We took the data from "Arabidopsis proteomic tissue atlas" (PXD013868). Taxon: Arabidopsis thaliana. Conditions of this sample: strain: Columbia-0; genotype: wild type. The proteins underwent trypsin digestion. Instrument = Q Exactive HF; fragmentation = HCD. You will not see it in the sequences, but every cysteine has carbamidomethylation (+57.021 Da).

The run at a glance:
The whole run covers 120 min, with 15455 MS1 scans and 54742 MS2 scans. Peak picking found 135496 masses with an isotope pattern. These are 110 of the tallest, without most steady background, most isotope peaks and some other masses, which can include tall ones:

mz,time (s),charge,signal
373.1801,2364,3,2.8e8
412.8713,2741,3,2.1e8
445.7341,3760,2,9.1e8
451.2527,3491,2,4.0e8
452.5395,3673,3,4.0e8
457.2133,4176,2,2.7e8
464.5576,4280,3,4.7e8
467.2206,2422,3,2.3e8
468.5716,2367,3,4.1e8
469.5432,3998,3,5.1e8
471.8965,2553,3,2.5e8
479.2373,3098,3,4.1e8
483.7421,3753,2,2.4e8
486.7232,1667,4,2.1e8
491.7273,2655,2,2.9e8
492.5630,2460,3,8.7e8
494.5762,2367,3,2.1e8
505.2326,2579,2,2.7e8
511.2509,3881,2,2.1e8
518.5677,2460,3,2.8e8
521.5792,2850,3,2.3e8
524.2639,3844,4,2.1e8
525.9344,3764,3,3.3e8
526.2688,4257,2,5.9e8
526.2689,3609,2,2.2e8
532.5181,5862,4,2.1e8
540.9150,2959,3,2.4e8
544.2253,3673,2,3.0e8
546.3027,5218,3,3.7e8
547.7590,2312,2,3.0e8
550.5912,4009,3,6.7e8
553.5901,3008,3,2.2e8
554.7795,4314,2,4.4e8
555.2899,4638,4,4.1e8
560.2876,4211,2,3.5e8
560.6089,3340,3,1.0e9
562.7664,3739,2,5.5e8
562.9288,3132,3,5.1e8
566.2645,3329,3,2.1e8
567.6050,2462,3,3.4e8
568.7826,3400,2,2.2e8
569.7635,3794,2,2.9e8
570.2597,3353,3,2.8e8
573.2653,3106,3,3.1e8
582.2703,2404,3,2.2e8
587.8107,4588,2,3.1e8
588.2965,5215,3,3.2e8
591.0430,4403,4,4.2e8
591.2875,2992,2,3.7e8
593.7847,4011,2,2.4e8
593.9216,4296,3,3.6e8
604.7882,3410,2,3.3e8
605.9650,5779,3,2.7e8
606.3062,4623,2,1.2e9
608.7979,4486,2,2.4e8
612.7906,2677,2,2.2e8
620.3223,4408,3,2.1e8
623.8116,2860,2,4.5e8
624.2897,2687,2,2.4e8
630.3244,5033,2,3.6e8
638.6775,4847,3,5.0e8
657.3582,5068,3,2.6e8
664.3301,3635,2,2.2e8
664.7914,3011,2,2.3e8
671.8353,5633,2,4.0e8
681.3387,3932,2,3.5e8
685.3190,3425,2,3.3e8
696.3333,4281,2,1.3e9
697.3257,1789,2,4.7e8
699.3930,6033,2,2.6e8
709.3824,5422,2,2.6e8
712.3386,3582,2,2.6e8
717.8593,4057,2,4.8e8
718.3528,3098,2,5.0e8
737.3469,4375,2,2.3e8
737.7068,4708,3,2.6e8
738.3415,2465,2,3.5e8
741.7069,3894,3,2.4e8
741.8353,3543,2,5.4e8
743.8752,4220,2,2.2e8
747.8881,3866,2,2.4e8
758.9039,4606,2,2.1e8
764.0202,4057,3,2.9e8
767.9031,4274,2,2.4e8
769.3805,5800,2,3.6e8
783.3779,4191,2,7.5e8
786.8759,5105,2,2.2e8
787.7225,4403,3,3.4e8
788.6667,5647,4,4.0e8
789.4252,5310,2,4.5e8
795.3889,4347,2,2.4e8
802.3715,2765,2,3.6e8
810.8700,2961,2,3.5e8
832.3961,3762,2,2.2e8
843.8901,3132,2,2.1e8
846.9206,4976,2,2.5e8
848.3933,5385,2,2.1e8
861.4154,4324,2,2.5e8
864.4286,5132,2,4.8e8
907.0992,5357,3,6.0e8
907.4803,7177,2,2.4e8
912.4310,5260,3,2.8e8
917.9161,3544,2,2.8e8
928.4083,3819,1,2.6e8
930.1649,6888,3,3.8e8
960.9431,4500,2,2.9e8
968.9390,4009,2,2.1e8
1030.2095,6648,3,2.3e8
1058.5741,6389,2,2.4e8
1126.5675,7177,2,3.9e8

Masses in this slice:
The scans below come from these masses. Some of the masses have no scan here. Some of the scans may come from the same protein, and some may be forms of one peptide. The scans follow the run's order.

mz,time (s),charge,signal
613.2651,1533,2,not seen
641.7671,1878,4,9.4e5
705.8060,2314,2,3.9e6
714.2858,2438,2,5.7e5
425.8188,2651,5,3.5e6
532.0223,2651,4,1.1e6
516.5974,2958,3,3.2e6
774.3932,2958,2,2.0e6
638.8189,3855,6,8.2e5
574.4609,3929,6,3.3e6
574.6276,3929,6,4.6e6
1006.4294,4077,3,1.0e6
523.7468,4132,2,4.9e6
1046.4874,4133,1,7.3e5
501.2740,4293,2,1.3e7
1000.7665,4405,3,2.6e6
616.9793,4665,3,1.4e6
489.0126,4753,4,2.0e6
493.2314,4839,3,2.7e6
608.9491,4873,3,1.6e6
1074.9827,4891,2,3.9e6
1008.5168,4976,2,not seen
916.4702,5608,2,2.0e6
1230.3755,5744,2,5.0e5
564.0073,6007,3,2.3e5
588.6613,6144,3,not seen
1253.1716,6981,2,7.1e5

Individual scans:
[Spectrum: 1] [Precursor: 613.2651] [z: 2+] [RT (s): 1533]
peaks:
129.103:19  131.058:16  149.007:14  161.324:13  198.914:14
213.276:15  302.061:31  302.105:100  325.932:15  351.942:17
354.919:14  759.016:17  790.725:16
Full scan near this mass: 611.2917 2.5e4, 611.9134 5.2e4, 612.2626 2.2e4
Possible peptides:
1) KLSCDDECAK: possible
Protein: NF-X1-type zinc finger protein NFXL1 (NFXL1, Q9SY59), if the peptide is right
Fragment annotation: 129.103 is y1-H2O

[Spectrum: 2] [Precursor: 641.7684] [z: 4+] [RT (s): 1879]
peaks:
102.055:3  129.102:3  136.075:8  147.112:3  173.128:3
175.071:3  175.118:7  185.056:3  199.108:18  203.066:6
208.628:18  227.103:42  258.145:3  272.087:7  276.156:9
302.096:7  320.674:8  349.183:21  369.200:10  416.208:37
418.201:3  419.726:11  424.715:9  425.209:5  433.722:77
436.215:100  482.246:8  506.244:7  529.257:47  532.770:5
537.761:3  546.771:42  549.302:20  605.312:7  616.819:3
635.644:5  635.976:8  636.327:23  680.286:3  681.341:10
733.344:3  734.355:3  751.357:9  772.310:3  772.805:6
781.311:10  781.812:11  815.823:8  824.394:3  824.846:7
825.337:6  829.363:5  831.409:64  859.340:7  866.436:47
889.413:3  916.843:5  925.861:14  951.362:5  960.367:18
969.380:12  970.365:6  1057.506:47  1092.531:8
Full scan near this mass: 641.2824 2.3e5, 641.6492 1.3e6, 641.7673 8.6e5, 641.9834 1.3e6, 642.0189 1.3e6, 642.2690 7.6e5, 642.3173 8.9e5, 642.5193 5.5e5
Possible peptides: unassigned

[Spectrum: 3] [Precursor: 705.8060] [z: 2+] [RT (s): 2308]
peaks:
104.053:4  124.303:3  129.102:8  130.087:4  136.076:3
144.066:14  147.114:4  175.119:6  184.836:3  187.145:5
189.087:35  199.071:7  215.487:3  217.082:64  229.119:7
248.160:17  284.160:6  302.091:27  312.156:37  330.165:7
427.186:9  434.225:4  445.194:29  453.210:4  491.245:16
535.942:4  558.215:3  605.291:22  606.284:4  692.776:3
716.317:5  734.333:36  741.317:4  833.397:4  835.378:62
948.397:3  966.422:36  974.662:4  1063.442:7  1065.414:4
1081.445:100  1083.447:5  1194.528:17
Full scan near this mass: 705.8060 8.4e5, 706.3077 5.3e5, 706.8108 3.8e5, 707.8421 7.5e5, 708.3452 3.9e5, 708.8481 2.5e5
Possible peptides:
1) DTIDMTENGGETK: confident
Protein: Sugar transporter ERD6 (ERD6, O04036)
Fragment annotation: 147.114 is y1 +K, 248.160 is y2 +T, 434.225 is y4 +GE, 491.245 is y5 +G, 605.291 is y6 +N, 734.333 is y7 +E, 835.378 is y8 +T, 966.422 is y9 +M, 1081.445 is y10 +D, 1194.528 is y11 +I, 217.082 is b2 +DT, 330.165 is b3 +I, 445.194 is b4 +D, 129.102 is y1-H2O, 130.087 is y1-NH3, 716.317 is y7-H2O, 1063.442 is y10-H2O, 199.071 is b2-H2O, 312.156 is b3-H2O, 427.186 is b4-H2O, 189.087 is a2, 229.119 is int ID, 104.053 is M immonium

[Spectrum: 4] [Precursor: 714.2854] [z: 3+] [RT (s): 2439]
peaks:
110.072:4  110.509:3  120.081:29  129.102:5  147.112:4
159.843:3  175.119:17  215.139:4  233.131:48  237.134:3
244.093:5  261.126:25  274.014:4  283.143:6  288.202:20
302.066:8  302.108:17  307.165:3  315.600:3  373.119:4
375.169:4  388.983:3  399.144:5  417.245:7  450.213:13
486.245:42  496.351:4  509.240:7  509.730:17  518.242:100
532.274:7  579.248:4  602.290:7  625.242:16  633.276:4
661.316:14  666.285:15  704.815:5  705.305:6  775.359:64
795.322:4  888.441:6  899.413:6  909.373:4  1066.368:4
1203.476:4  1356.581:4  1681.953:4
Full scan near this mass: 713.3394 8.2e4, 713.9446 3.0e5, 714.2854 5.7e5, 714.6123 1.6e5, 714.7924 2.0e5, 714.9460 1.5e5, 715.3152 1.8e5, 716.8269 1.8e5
Possible peptides:
1) TCHPEPCDSFNESEAGM[+15.9949]R with an M+1 precursor: probable
Protein: NF-X1-type zinc finger protein NFXL1 (NFXL1, Q9SY59)
Fragment annotation: 175.119 is y1 +R, 450.213 is y4 +AGM[+15.9949], 579.248 is y5 +E, 666.285 is y6 +S, 795.322 is y7 +E, 909.373 is y8 +N, 399.144 is b3 +TCH, 625.242 is b5 +PE, 602.290 is y6-CH4SO, 1066.368 is b9-H2O, 110.072 is H immonium, 120.081 is F immonium

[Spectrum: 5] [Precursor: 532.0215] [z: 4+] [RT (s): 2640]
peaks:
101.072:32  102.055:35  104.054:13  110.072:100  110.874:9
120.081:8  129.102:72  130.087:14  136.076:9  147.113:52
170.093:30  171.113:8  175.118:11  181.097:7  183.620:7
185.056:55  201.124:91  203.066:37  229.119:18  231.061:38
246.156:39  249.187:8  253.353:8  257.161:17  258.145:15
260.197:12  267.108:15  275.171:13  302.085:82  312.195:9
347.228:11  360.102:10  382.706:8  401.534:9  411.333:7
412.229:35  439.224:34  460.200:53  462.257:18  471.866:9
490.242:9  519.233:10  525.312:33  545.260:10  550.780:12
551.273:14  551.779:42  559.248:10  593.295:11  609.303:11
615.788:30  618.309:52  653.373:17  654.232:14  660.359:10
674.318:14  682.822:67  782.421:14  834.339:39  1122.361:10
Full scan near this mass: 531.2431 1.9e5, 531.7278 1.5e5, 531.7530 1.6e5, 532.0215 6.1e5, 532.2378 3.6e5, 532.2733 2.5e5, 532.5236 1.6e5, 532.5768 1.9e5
Possible peptides:
1) HEEEEHKPTLLEQLHQK: confident
Protein: Dehydrin ERD10 (ERD10, P42759)
Fragment annotation: 147.113 is y1 +K, 275.171 is y2 +Q, 412.229 is y3 +H, 525.312 is y4 +L, 653.373 is y5 +Q, 782.421 is y6 +E, 267.108 is b2 +HE, 654.232 is b5 +EEE, 460.200 is b7^2 +HK, 559.248 is b9^2 +PT, 615.788 is b10^2 +L, 129.102 is y1-H2O, 130.087 is y1-NH3, 257.161 is y2-H2O, 258.145 is y2-NH3, 382.706 is y6-H2O^2, 101.072 is Q immonium, 102.055 is E immonium, 110.072 is H immonium

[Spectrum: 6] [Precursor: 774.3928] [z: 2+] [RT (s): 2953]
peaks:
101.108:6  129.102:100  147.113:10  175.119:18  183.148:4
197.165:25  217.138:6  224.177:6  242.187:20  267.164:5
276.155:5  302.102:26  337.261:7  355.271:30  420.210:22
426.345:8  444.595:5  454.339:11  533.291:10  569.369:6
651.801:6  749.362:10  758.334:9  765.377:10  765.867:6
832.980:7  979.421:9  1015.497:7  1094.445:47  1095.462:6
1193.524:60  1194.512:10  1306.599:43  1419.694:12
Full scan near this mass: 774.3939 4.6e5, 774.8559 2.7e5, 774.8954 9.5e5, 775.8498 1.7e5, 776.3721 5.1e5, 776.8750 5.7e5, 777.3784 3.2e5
Possible peptides:
1) KLIVDDDSEIGSEK: confident
Protein: Transcription factor-like protein DPA (DPA, Q9FNY3)
Fragment annotation: 147.113 is y1 +K, 276.155 is y2 +E, 420.210 is y4 +GS, 533.291 is y5 +I, 749.362 is y7 +SE, 979.421 is y9 +DD, 1094.445 is y10 +D, 1193.524 is y11 +V, 1306.599 is y12 +I, 1419.694 is y13 +L, 242.187 is b2 +KL, 355.271 is b3 +I, 454.339 is b4 +V, 569.369 is b5 +D, 1015.497 is b9, 129.102 is y1-H2O, 224.177 is b2-H2O, 337.261 is b3-H2O, 101.108 is a1, 426.345 is a4

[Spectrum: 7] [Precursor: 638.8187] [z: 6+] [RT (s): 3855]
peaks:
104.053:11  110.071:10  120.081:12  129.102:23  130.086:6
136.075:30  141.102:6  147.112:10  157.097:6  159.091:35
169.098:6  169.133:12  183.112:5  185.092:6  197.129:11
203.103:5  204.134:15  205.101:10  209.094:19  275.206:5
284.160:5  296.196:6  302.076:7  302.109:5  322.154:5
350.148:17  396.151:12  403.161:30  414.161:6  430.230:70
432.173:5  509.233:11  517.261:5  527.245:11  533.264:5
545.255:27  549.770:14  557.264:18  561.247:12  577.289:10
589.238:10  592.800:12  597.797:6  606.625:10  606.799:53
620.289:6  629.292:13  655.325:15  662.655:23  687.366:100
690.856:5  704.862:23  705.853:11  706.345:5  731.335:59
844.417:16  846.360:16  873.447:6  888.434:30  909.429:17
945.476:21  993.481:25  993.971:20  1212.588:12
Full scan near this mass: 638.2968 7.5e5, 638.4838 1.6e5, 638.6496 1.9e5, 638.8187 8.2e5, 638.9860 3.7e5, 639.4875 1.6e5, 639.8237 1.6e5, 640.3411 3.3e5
Possible peptides:
1) FPLGEKPGGDDVPVVTTMPAPHSVEDHKPEEEEKK with an M+2 precursor: probable
Protein: Dehydrin ERD10 (ERD10, P42759)
Fragment annotation: 147.112 is y1 +K, 275.206 is y2 +K, 888.434 is y7, 577.289 is y9^2 +HK, 909.429 is y15^2, 606.625 is y15^3, 993.481 is y17^2 +PA, 662.655 is y17^3, 706.345 is y18^3 +M, 557.264 is b11^2, 1212.588 is b12 +V, 606.799 is b12^2, 655.325 is b13^2 +P, 704.862 is b14^2 +V, 129.102 is y1-H2O, 130.086 is y1-NH3, 597.797 is b12-H2O^2, 296.196 is int VPV, 104.053 is M immonium, 110.071 is H immonium, 120.081 is F immonium

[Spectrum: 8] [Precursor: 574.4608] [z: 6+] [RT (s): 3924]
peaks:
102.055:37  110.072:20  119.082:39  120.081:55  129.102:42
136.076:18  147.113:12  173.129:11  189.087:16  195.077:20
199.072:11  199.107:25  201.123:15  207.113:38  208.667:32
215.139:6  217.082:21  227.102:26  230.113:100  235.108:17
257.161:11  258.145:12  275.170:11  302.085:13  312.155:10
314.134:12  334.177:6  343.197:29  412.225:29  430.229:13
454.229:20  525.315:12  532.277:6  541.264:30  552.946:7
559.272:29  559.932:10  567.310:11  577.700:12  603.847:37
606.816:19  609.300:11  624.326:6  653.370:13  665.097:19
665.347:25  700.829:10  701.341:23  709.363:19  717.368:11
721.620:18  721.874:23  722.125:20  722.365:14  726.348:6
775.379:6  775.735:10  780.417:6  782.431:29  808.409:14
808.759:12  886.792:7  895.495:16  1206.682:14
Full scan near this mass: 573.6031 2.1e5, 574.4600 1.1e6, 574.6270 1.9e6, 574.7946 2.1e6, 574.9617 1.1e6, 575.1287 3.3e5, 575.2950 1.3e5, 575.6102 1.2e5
Relative to scan 5, this peptide measures about 1316.66 Da heavier. The peaks in common include that scan's y1, y2, y3, y4 and y5.
Possible peptides:
1) TQISEPESFVAKHEEEEHKPTLLEQLHQK: probable
Protein: Dehydrin ERD10 (ERD10, P42759)
Fragment annotation: 147.113 is y1 +K, 275.170 is y2 +Q, 412.225 is y3 +H, 525.315 is y4 +L, 653.370 is y5 +Q, 895.495 is y7 +LE, 1206.682 is y10 +PTL, 603.847 is y10^2, 230.113 is b2 +TQ, 343.197 is b3 +I, 430.229 is b4 +S, 559.272 is b5 +E, 129.102 is y1-H2O, 257.161 is y2-H2O, 258.145 is y2-NH3, 541.264 is b5-H2O, 314.134 is int SEP, 334.177 is int SFV, 102.055 is E immonium, 110.072 is H immonium, 120.081 is F immonium

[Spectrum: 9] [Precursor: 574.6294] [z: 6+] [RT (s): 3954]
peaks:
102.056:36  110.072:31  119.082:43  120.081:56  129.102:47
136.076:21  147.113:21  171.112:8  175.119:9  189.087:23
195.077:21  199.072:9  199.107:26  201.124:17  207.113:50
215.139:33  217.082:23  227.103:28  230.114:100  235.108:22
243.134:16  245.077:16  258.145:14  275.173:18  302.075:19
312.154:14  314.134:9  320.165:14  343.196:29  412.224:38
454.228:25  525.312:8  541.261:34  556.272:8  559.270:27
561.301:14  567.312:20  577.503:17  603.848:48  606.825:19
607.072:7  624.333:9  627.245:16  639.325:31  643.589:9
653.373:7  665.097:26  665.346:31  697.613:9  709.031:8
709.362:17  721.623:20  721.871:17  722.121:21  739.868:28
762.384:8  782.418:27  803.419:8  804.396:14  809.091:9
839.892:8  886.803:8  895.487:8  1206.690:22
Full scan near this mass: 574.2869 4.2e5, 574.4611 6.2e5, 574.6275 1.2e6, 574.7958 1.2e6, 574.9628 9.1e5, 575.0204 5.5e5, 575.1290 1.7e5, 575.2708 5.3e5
Possible peptides:
1) TQISEPESFVAKHEEEEHKPTLLEQLHQK with an M+1 precursor: probable
Protein: Dehydrin ERD10 (ERD10, P42759)
Fragment annotation: 147.113 is y1 +K, 275.173 is y2 +Q, 412.224 is y3 +H, 525.312 is y4 +L, 653.373 is y5 +Q, 782.418 is y6 +E, 895.487 is y7 +L, 1206.690 is y10 +PTL, 603.848 is y10^2, 709.031 is y17^3, 230.114 is b2 +TQ, 343.196 is b3 +I, 559.270 is b5 +SE, 129.102 is y1-H2O, 258.145 is y2-NH3, 541.261 is b5-H2O, 314.134 is int SEP, 102.056 is E immonium, 110.072 is H immonium, 120.081 is F immonium, 709.362 is y17^3 isotope

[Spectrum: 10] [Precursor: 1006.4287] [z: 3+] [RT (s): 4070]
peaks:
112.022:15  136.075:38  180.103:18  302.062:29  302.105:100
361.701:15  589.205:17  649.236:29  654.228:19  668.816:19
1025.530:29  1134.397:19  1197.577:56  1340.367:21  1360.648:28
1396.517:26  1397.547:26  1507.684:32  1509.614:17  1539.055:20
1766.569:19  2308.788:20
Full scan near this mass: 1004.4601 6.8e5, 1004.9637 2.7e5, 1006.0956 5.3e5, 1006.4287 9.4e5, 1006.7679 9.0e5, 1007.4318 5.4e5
Possible peptides:
1) SECHSGSTCQYVIM[+15.9949]YGDGSSTNGYLVK with an M+1 precursor: probable
Protein: Eukaryotic aspartyl protease family protein (At3g02740, Q9M8R6)
Fragment annotation: 1025.530 is y10, 1197.577 is y12 +GD, 1360.648 is y13 +Y, 1507.684 is y14 +M[+15.9949], 1134.397 is b10, 649.236 is b11^2 +Y, 1396.517 is b12 +V, 1509.614 is b13 +I, 136.075 is Y immonium

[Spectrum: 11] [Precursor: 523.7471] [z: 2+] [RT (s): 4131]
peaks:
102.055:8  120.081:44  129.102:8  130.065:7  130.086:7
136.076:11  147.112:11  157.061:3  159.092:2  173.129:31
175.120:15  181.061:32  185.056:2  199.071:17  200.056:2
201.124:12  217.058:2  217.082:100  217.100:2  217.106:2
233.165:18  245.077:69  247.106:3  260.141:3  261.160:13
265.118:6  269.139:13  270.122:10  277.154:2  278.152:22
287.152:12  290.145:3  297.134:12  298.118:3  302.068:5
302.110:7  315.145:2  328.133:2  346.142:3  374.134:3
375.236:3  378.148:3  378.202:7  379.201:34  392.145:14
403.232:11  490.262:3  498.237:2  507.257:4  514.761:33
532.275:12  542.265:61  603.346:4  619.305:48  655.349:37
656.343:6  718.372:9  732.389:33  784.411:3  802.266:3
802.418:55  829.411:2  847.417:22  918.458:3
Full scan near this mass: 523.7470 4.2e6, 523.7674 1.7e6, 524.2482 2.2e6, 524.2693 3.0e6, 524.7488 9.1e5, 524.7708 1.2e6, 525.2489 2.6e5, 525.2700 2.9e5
Possible peptides:
1) DEFIYTMK: confident
Protein: COBRA-like protein 7 (COBL7, Q8GZ17)
Fragment annotation: 147.112 is y1 +K, 278.152 is y2 +M, 379.201 is y3 +T, 542.265 is y4 +Y, 655.349 is y5 +I, 802.418 is y6 +F, 245.077 is b2 +DE, 392.145 is b3 +F, 129.102 is y1-H2O, 130.086 is y1-NH3, 260.141 is y2-H2O, 784.411 is y6-H2O, 374.134 is b3-H2O, 217.082 is a2, 233.165 is int FI-CO, 247.106 is int YT-H2O, 261.160 is int FI, 265.118 is int YT, 277.154 is int IY, 378.202 is int IYT, 102.055 is E immonium, 120.081 is F immonium, 136.076 is Y immonium
Apparently also in the isolation window: QWLSEIDR (2+, m/z 523.77): 175.120 is y1, 290.145 is y2, 315.145 is b2, 403.232 is y3, 532.275 is y4, 619.305 is y5, 732.389 is y6

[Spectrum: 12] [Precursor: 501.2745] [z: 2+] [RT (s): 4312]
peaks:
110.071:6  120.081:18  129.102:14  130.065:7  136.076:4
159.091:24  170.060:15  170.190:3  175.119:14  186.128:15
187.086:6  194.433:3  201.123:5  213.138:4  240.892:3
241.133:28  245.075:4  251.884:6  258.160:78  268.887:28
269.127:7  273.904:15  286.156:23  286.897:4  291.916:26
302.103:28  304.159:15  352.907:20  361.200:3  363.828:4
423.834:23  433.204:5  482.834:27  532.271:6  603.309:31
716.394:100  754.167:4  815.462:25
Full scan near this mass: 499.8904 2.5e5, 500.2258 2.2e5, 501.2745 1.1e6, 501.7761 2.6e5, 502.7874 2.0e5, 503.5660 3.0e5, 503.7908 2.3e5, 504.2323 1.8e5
Possible peptides:
1) WVLAVEER: confident
Protein: NF-X1-type zinc finger protein NFXL1 (NFXL1, Q9SY59)
Fragment annotation: 175.119 is y1 +R, 304.159 is y2 +E, 433.204 is y3 +E, 532.271 is y4 +V, 603.309 is y5 +A, 716.394 is y6 +L, 815.462 is y7 +V, 286.156 is b2 +WV, 258.160 is a2, 159.091 is W immonium

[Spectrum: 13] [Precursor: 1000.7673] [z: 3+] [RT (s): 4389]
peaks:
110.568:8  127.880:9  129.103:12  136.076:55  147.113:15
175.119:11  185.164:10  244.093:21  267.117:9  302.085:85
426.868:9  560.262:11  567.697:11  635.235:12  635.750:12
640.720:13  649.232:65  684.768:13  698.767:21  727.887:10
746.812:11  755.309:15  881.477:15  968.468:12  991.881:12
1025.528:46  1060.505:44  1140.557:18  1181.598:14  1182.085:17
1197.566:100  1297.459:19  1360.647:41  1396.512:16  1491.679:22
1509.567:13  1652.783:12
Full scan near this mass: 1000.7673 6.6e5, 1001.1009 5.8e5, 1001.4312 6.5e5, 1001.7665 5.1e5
Possible peptides:
1) SECHSGSTCQYVIMYGDGSSTNGYLVK: probable
Protein: Eukaryotic aspartyl protease family protein (At3g02740, Q9M8R6)
Fragment annotation: 147.113 is y1 +K, 881.477 is y8, 1025.528 is y10 +GS, 1140.557 is y11 +D, 1197.566 is y12 +G, 1360.647 is y13 +Y, 1491.679 is y14 +M, 567.697 is b10^2, 1297.459 is b11 +Y, 649.232 is b11^2, 698.767 is b12^2 +V, 755.309 is b13^2 +I, 129.103 is y1-H2O, 640.720 is b11-NH3^2, 136.076 is Y immonium

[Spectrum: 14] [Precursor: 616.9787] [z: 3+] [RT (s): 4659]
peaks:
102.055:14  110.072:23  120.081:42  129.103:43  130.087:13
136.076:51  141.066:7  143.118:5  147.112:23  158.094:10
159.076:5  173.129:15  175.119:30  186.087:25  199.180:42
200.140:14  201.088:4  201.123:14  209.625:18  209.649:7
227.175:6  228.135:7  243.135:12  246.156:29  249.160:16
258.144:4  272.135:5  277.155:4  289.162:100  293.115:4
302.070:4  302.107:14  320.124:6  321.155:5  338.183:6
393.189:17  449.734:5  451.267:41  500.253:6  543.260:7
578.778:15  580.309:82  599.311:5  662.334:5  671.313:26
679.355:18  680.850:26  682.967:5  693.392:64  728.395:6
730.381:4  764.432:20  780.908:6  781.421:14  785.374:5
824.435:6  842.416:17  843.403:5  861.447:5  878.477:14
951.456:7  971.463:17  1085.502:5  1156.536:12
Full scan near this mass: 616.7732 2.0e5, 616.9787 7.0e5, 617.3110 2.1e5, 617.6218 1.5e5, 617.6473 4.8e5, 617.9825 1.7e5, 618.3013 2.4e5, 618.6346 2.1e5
Possible peptides:
1) ANVSHGLYENALELYR: confident
Protein: Putative pentatricopeptide repeat-containing protein At1g17630 (PCMP-E72, Q9LNP2)
Fragment annotation: 175.119 is y1 +R, 338.183 is y2 +Y, 451.267 is y3 +L, 580.309 is y4 +E, 693.392 is y5 +L, 764.432 is y6 +A, 878.477 is y7 +N, 186.087 is b2 +AN, 679.355 is b7, 842.416 is b8 +Y, 971.463 is b9 +E, 1085.502 is b10 +N, 543.260 is b10^2, 1156.536 is b11 +A, 578.778 is b11^2, 321.155 is y2-NH3, 861.447 is y7-NH3, 662.334 is b7-NH3, 158.094 is a2, 243.135 is int LE, 249.160 is int LY-CO, 277.155 is int LY, 293.115 is int YE, 102.055 is E immonium, 110.072 is H immonium, 136.076 is Y immonium

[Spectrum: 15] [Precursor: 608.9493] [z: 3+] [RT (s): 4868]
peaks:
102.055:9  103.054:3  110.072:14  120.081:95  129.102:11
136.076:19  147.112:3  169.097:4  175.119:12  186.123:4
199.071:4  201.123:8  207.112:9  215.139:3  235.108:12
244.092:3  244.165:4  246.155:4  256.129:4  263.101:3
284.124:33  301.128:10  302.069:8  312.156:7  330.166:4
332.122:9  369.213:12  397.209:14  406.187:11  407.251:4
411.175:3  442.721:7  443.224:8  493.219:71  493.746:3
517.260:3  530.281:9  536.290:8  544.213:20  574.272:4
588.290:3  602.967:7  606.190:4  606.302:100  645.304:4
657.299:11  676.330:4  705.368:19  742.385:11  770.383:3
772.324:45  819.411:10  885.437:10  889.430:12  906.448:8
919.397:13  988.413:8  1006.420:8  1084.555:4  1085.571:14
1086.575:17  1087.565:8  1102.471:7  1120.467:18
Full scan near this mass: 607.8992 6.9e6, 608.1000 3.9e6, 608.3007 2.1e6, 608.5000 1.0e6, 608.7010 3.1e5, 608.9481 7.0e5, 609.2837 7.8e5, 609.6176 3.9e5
Possible peptides:
1) HYQDLDFSNVLSCAR: confident
Protein: COBRA-like protein 7 (COBL7, Q8GZ17)
Fragment annotation: 175.119 is y1 +R, 246.155 is y2 +A, 406.187 is y3 +C, 493.219 is y4 +S, 606.302 is y5 +L, 705.368 is y6 +V, 819.411 is y7 +N, 906.448 is y8 +S, 301.128 is b2 +HY, 544.213 is b4 +QD, 657.299 is b5 +L, 772.324 is b6 +D, 919.397 is b7 +F, 1006.420 is b8 +S, 1120.467 is b9 +N, 588.290 is y5-H2O, 411.175 is b3-H2O, 988.413 is b8-H2O, 201.123 is int LS, 207.112 is int FS-CO, 235.108 is int FS, 244.092 is int QD, 263.101 is int DF, 110.072 is H immonium, 120.081 is F immonium, 136.076 is Y immonium

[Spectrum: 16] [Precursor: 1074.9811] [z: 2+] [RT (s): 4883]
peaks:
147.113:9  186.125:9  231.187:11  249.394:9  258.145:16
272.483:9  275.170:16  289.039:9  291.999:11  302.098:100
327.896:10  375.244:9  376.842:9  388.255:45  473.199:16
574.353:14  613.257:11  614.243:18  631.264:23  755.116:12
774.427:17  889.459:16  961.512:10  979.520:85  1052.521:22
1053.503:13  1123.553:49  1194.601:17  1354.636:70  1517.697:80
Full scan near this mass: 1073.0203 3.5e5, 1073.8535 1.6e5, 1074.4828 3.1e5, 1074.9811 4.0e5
Possible peptides:
1) SAN[+0.9840]GSNVYCAAYDEASVLQK with an M+1 precursor: probable
2) SANGSN[+0.9840]VYCAAYDEASVLQK with an M+1 precursor: unlikely
Protein: NF-X1-type zinc finger protein NFXL1 (NFXL1, Q9SY59)
Fragment annotation (first sequence): 147.113 is y1 +K, 275.170 is y2 +Q, 388.255 is y3 +L, 574.353 is y5 +SV, 774.427 is y7 +EA, 889.459 is y8 +D, 1052.521 is y9 +Y, 1123.553 is y10 +A, 1194.601 is y11 +A, 1354.636 is y12 +C, 1517.697 is y13 +Y, 631.264 is b7, 258.145 is y2-NH3, 613.257 is b7-H2O, 614.243 is b7-NH3

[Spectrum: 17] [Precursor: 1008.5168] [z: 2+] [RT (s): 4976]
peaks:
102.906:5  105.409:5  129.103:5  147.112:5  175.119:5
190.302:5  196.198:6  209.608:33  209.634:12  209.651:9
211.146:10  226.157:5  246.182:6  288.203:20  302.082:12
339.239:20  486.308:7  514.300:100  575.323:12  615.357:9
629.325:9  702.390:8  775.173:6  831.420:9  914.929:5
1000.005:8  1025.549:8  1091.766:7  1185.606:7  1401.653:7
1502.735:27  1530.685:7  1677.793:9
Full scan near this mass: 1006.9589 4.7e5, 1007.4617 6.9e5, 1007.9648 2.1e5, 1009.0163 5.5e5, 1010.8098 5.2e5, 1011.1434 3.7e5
Possible peptides: unidentified

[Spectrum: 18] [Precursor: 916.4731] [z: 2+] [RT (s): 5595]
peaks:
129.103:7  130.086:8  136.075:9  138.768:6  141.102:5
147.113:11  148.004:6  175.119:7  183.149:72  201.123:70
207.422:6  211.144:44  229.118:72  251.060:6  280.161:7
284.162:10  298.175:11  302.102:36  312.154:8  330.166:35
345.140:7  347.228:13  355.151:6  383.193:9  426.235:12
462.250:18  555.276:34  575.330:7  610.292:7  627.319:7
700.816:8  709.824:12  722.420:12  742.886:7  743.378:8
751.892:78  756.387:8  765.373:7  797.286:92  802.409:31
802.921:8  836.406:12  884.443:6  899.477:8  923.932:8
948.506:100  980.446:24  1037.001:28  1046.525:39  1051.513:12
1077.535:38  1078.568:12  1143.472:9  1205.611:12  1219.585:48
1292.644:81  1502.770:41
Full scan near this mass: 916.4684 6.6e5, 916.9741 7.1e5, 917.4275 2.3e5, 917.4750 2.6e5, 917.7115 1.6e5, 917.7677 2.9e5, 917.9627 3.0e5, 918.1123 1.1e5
Possible peptides:
1) DLTPISQEPEFIDSIK: confident
Protein: Uncharacterized protein AT4g10620 (T4F9.80, Q9T0C0)
Fragment annotation: 147.113 is y1 +K, 347.228 is y3 +SI, 462.250 is y4 +D, 575.330 is y5 +I, 722.420 is y6 +F, 948.506 is y8 +PE, 1077.535 is y9 +E, 1205.611 is y10 +Q, 1292.644 is y11 +S, 1502.770 is y13 +PI, 751.892 is y13^2, 802.409 is y14^2 +T, 229.118 is b2 +DL, 330.166 is b3 +T, 884.443 is b8, 129.103 is y1-H2O, 130.086 is y1-NH3, 742.886 is y13-H2O^2, 743.378 is y13-NH3^2, 312.154 is b3-H2O, 201.123 is a2, 183.149 is int PI-CO, 211.144 is int PI, 298.175 is int PIS, 345.140 is int SQE, 426.235 is int PISQ, 555.276 is int PISQE

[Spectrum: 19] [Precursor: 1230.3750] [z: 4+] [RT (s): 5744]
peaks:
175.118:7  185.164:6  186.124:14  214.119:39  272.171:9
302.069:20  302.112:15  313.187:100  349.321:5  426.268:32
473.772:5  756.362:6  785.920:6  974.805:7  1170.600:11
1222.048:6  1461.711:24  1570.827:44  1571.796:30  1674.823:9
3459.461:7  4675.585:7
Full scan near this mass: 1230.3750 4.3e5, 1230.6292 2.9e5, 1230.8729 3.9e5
Possible peptides: unidentified

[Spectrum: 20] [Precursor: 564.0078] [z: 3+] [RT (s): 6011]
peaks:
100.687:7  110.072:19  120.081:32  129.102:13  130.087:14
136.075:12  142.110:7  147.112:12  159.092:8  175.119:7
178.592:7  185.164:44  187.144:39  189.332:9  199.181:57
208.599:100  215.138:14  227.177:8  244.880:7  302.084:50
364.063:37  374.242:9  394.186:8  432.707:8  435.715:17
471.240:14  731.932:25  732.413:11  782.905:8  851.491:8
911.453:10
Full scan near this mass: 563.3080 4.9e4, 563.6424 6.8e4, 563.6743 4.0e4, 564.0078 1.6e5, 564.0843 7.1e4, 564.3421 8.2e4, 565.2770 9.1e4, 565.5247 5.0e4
Possible peptides: none found

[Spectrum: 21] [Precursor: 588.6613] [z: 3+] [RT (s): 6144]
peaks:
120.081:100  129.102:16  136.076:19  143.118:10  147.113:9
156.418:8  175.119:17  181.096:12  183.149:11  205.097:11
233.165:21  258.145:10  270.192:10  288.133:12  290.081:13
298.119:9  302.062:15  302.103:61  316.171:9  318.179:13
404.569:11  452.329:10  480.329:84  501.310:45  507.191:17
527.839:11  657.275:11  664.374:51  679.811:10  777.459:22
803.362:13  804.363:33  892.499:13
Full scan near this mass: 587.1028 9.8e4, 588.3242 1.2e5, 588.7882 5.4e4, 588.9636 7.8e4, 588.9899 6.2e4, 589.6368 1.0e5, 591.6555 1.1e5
Possible peptides: no reliable match

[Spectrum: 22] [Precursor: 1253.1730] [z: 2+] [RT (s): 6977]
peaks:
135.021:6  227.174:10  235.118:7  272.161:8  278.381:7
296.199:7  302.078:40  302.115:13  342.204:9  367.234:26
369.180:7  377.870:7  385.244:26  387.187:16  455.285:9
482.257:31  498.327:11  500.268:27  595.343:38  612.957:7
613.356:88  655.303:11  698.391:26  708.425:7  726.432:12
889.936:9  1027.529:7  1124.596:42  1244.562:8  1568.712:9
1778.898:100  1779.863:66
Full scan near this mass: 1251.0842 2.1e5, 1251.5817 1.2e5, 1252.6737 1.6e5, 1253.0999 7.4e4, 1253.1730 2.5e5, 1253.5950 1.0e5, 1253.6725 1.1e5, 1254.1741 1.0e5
Possible peptides:
1) LLSAIDIPLGGDSQPESIGLYFAK with an M+1 precursor: probable
Protein: Eukaryotic aspartyl protease family protein (At3g02740, Q9M8R6)
Fragment annotation: 698.391 is y6, 1027.529 is y9 +ESI, 1124.596 is y10 +P, 1778.898 is y17, 889.936 is y17^2, 227.174 is b2 +LL, 385.244 is b4 +SA, 498.327 is b5 +I, 613.356 is b6 +D, 726.432 is b7 +I, 296.199 is b3-H2O, 367.234 is b4-H2O, 595.343 is b6-H2O, 708.425 is b7-H2O, 272.161 is int LSA, 342.204 is int IDI, 387.187 is int SAID

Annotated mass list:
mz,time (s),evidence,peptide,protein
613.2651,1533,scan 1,KLSCDDECAK (uncertain),"NFXL1, if the peptide is right"
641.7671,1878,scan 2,unknown,-
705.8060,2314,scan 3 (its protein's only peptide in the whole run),DTIDMTENGGETK,ERD6 (rests on one peptide)
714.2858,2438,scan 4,TCHPEPCDSFNESEAGM[+15.9949]R with an M+1 precursor,NFXL1
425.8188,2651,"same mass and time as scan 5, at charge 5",HEEEEHKPTLLEQLHQK,ERD10
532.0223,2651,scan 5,HEEEEHKPTLLEQLHQK,ERD10
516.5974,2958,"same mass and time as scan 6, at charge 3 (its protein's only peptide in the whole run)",KLIVDDDSEIGSEK,DPA (rests on one peptide)
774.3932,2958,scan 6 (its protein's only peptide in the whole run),KLIVDDDSEIGSEK,DPA (rests on one peptide)
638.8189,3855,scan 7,FPLGEKPGGDDVPVVTTMPAPHSVEDHKPEEEEKK with an M+2 precursor,ERD10
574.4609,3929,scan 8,TQISEPESFVAKHEEEEHKPTLLEQLHQK,ERD10
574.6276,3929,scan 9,TQISEPESFVAKHEEEEHKPTLLEQLHQK with an M+1 precursor,ERD10
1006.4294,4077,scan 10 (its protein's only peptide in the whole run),SECHSGSTCQYVIM[+15.9949]YGDGSSTNGYLVK with an M+1 precursor,Eukaryotic aspartyl protease family protein (Q9M8R6) (rests on one peptide)
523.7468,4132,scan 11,DEFIYTMK,COBL7
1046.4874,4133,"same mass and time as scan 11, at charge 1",DEFIYTMK,COBL7
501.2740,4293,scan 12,WVLAVEER,NFXL1
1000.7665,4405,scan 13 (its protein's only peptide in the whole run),SECHSGSTCQYVIMYGDGSSTNGYLVK,Eukaryotic aspartyl protease family protein (Q9M8R6) (rests on one peptide)
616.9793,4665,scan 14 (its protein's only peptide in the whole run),ANVSHGLYENALELYR,PCMP-E72 (rests on one peptide)
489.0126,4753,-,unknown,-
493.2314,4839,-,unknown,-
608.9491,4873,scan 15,HYQDLDFSNVLSCAR,COBL7
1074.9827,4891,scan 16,SAN[+0.9840]GSNVYCAAYDEASVLQK with an M+1 precursor,NFXL1
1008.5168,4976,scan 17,unknown,-
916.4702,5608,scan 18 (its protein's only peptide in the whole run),DLTPISQEPEFIDSIK,T4F9.80 (rests on one peptide)
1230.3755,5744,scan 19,unknown,-
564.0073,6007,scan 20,unknown,-
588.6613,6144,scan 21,unknown,-
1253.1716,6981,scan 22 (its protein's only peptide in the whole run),LLSAIDIPLGGDSQPESIGLYFAK with an M+1 precursor,Eukaryotic aspartyl protease family protein (Q9M8R6) (rests on one peptide)

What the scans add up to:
- Scans 4, 12 and 16: 3 peptides of NF-X1-type zinc finger protein NFXL1 (NFXL1, Q9SY59). These scans cover residues 729-746, 804-823 and 896-903 of its 1188 residues. Scan 1 may belong here too.
- Scans 5, 7, 8 and 9: 3 peptides of Dehydrin ERD10 (ERD10, P42759). These scans cover residues 58-86 and 154-188 of its 260 residues.
- Scans 10, 13 and 22: 2 peptides of Eukaryotic aspartyl protease family protein (At3g02740, Q9M8R6). These scans cover residues 65-88 and 156-182 of its 488 residues.
- Scans 11 and 15: 2 peptides of COBRA-like protein 7 (COBL7, Q8GZ17). These scans cover residues 260-267 and 287-301 of its 661 residues.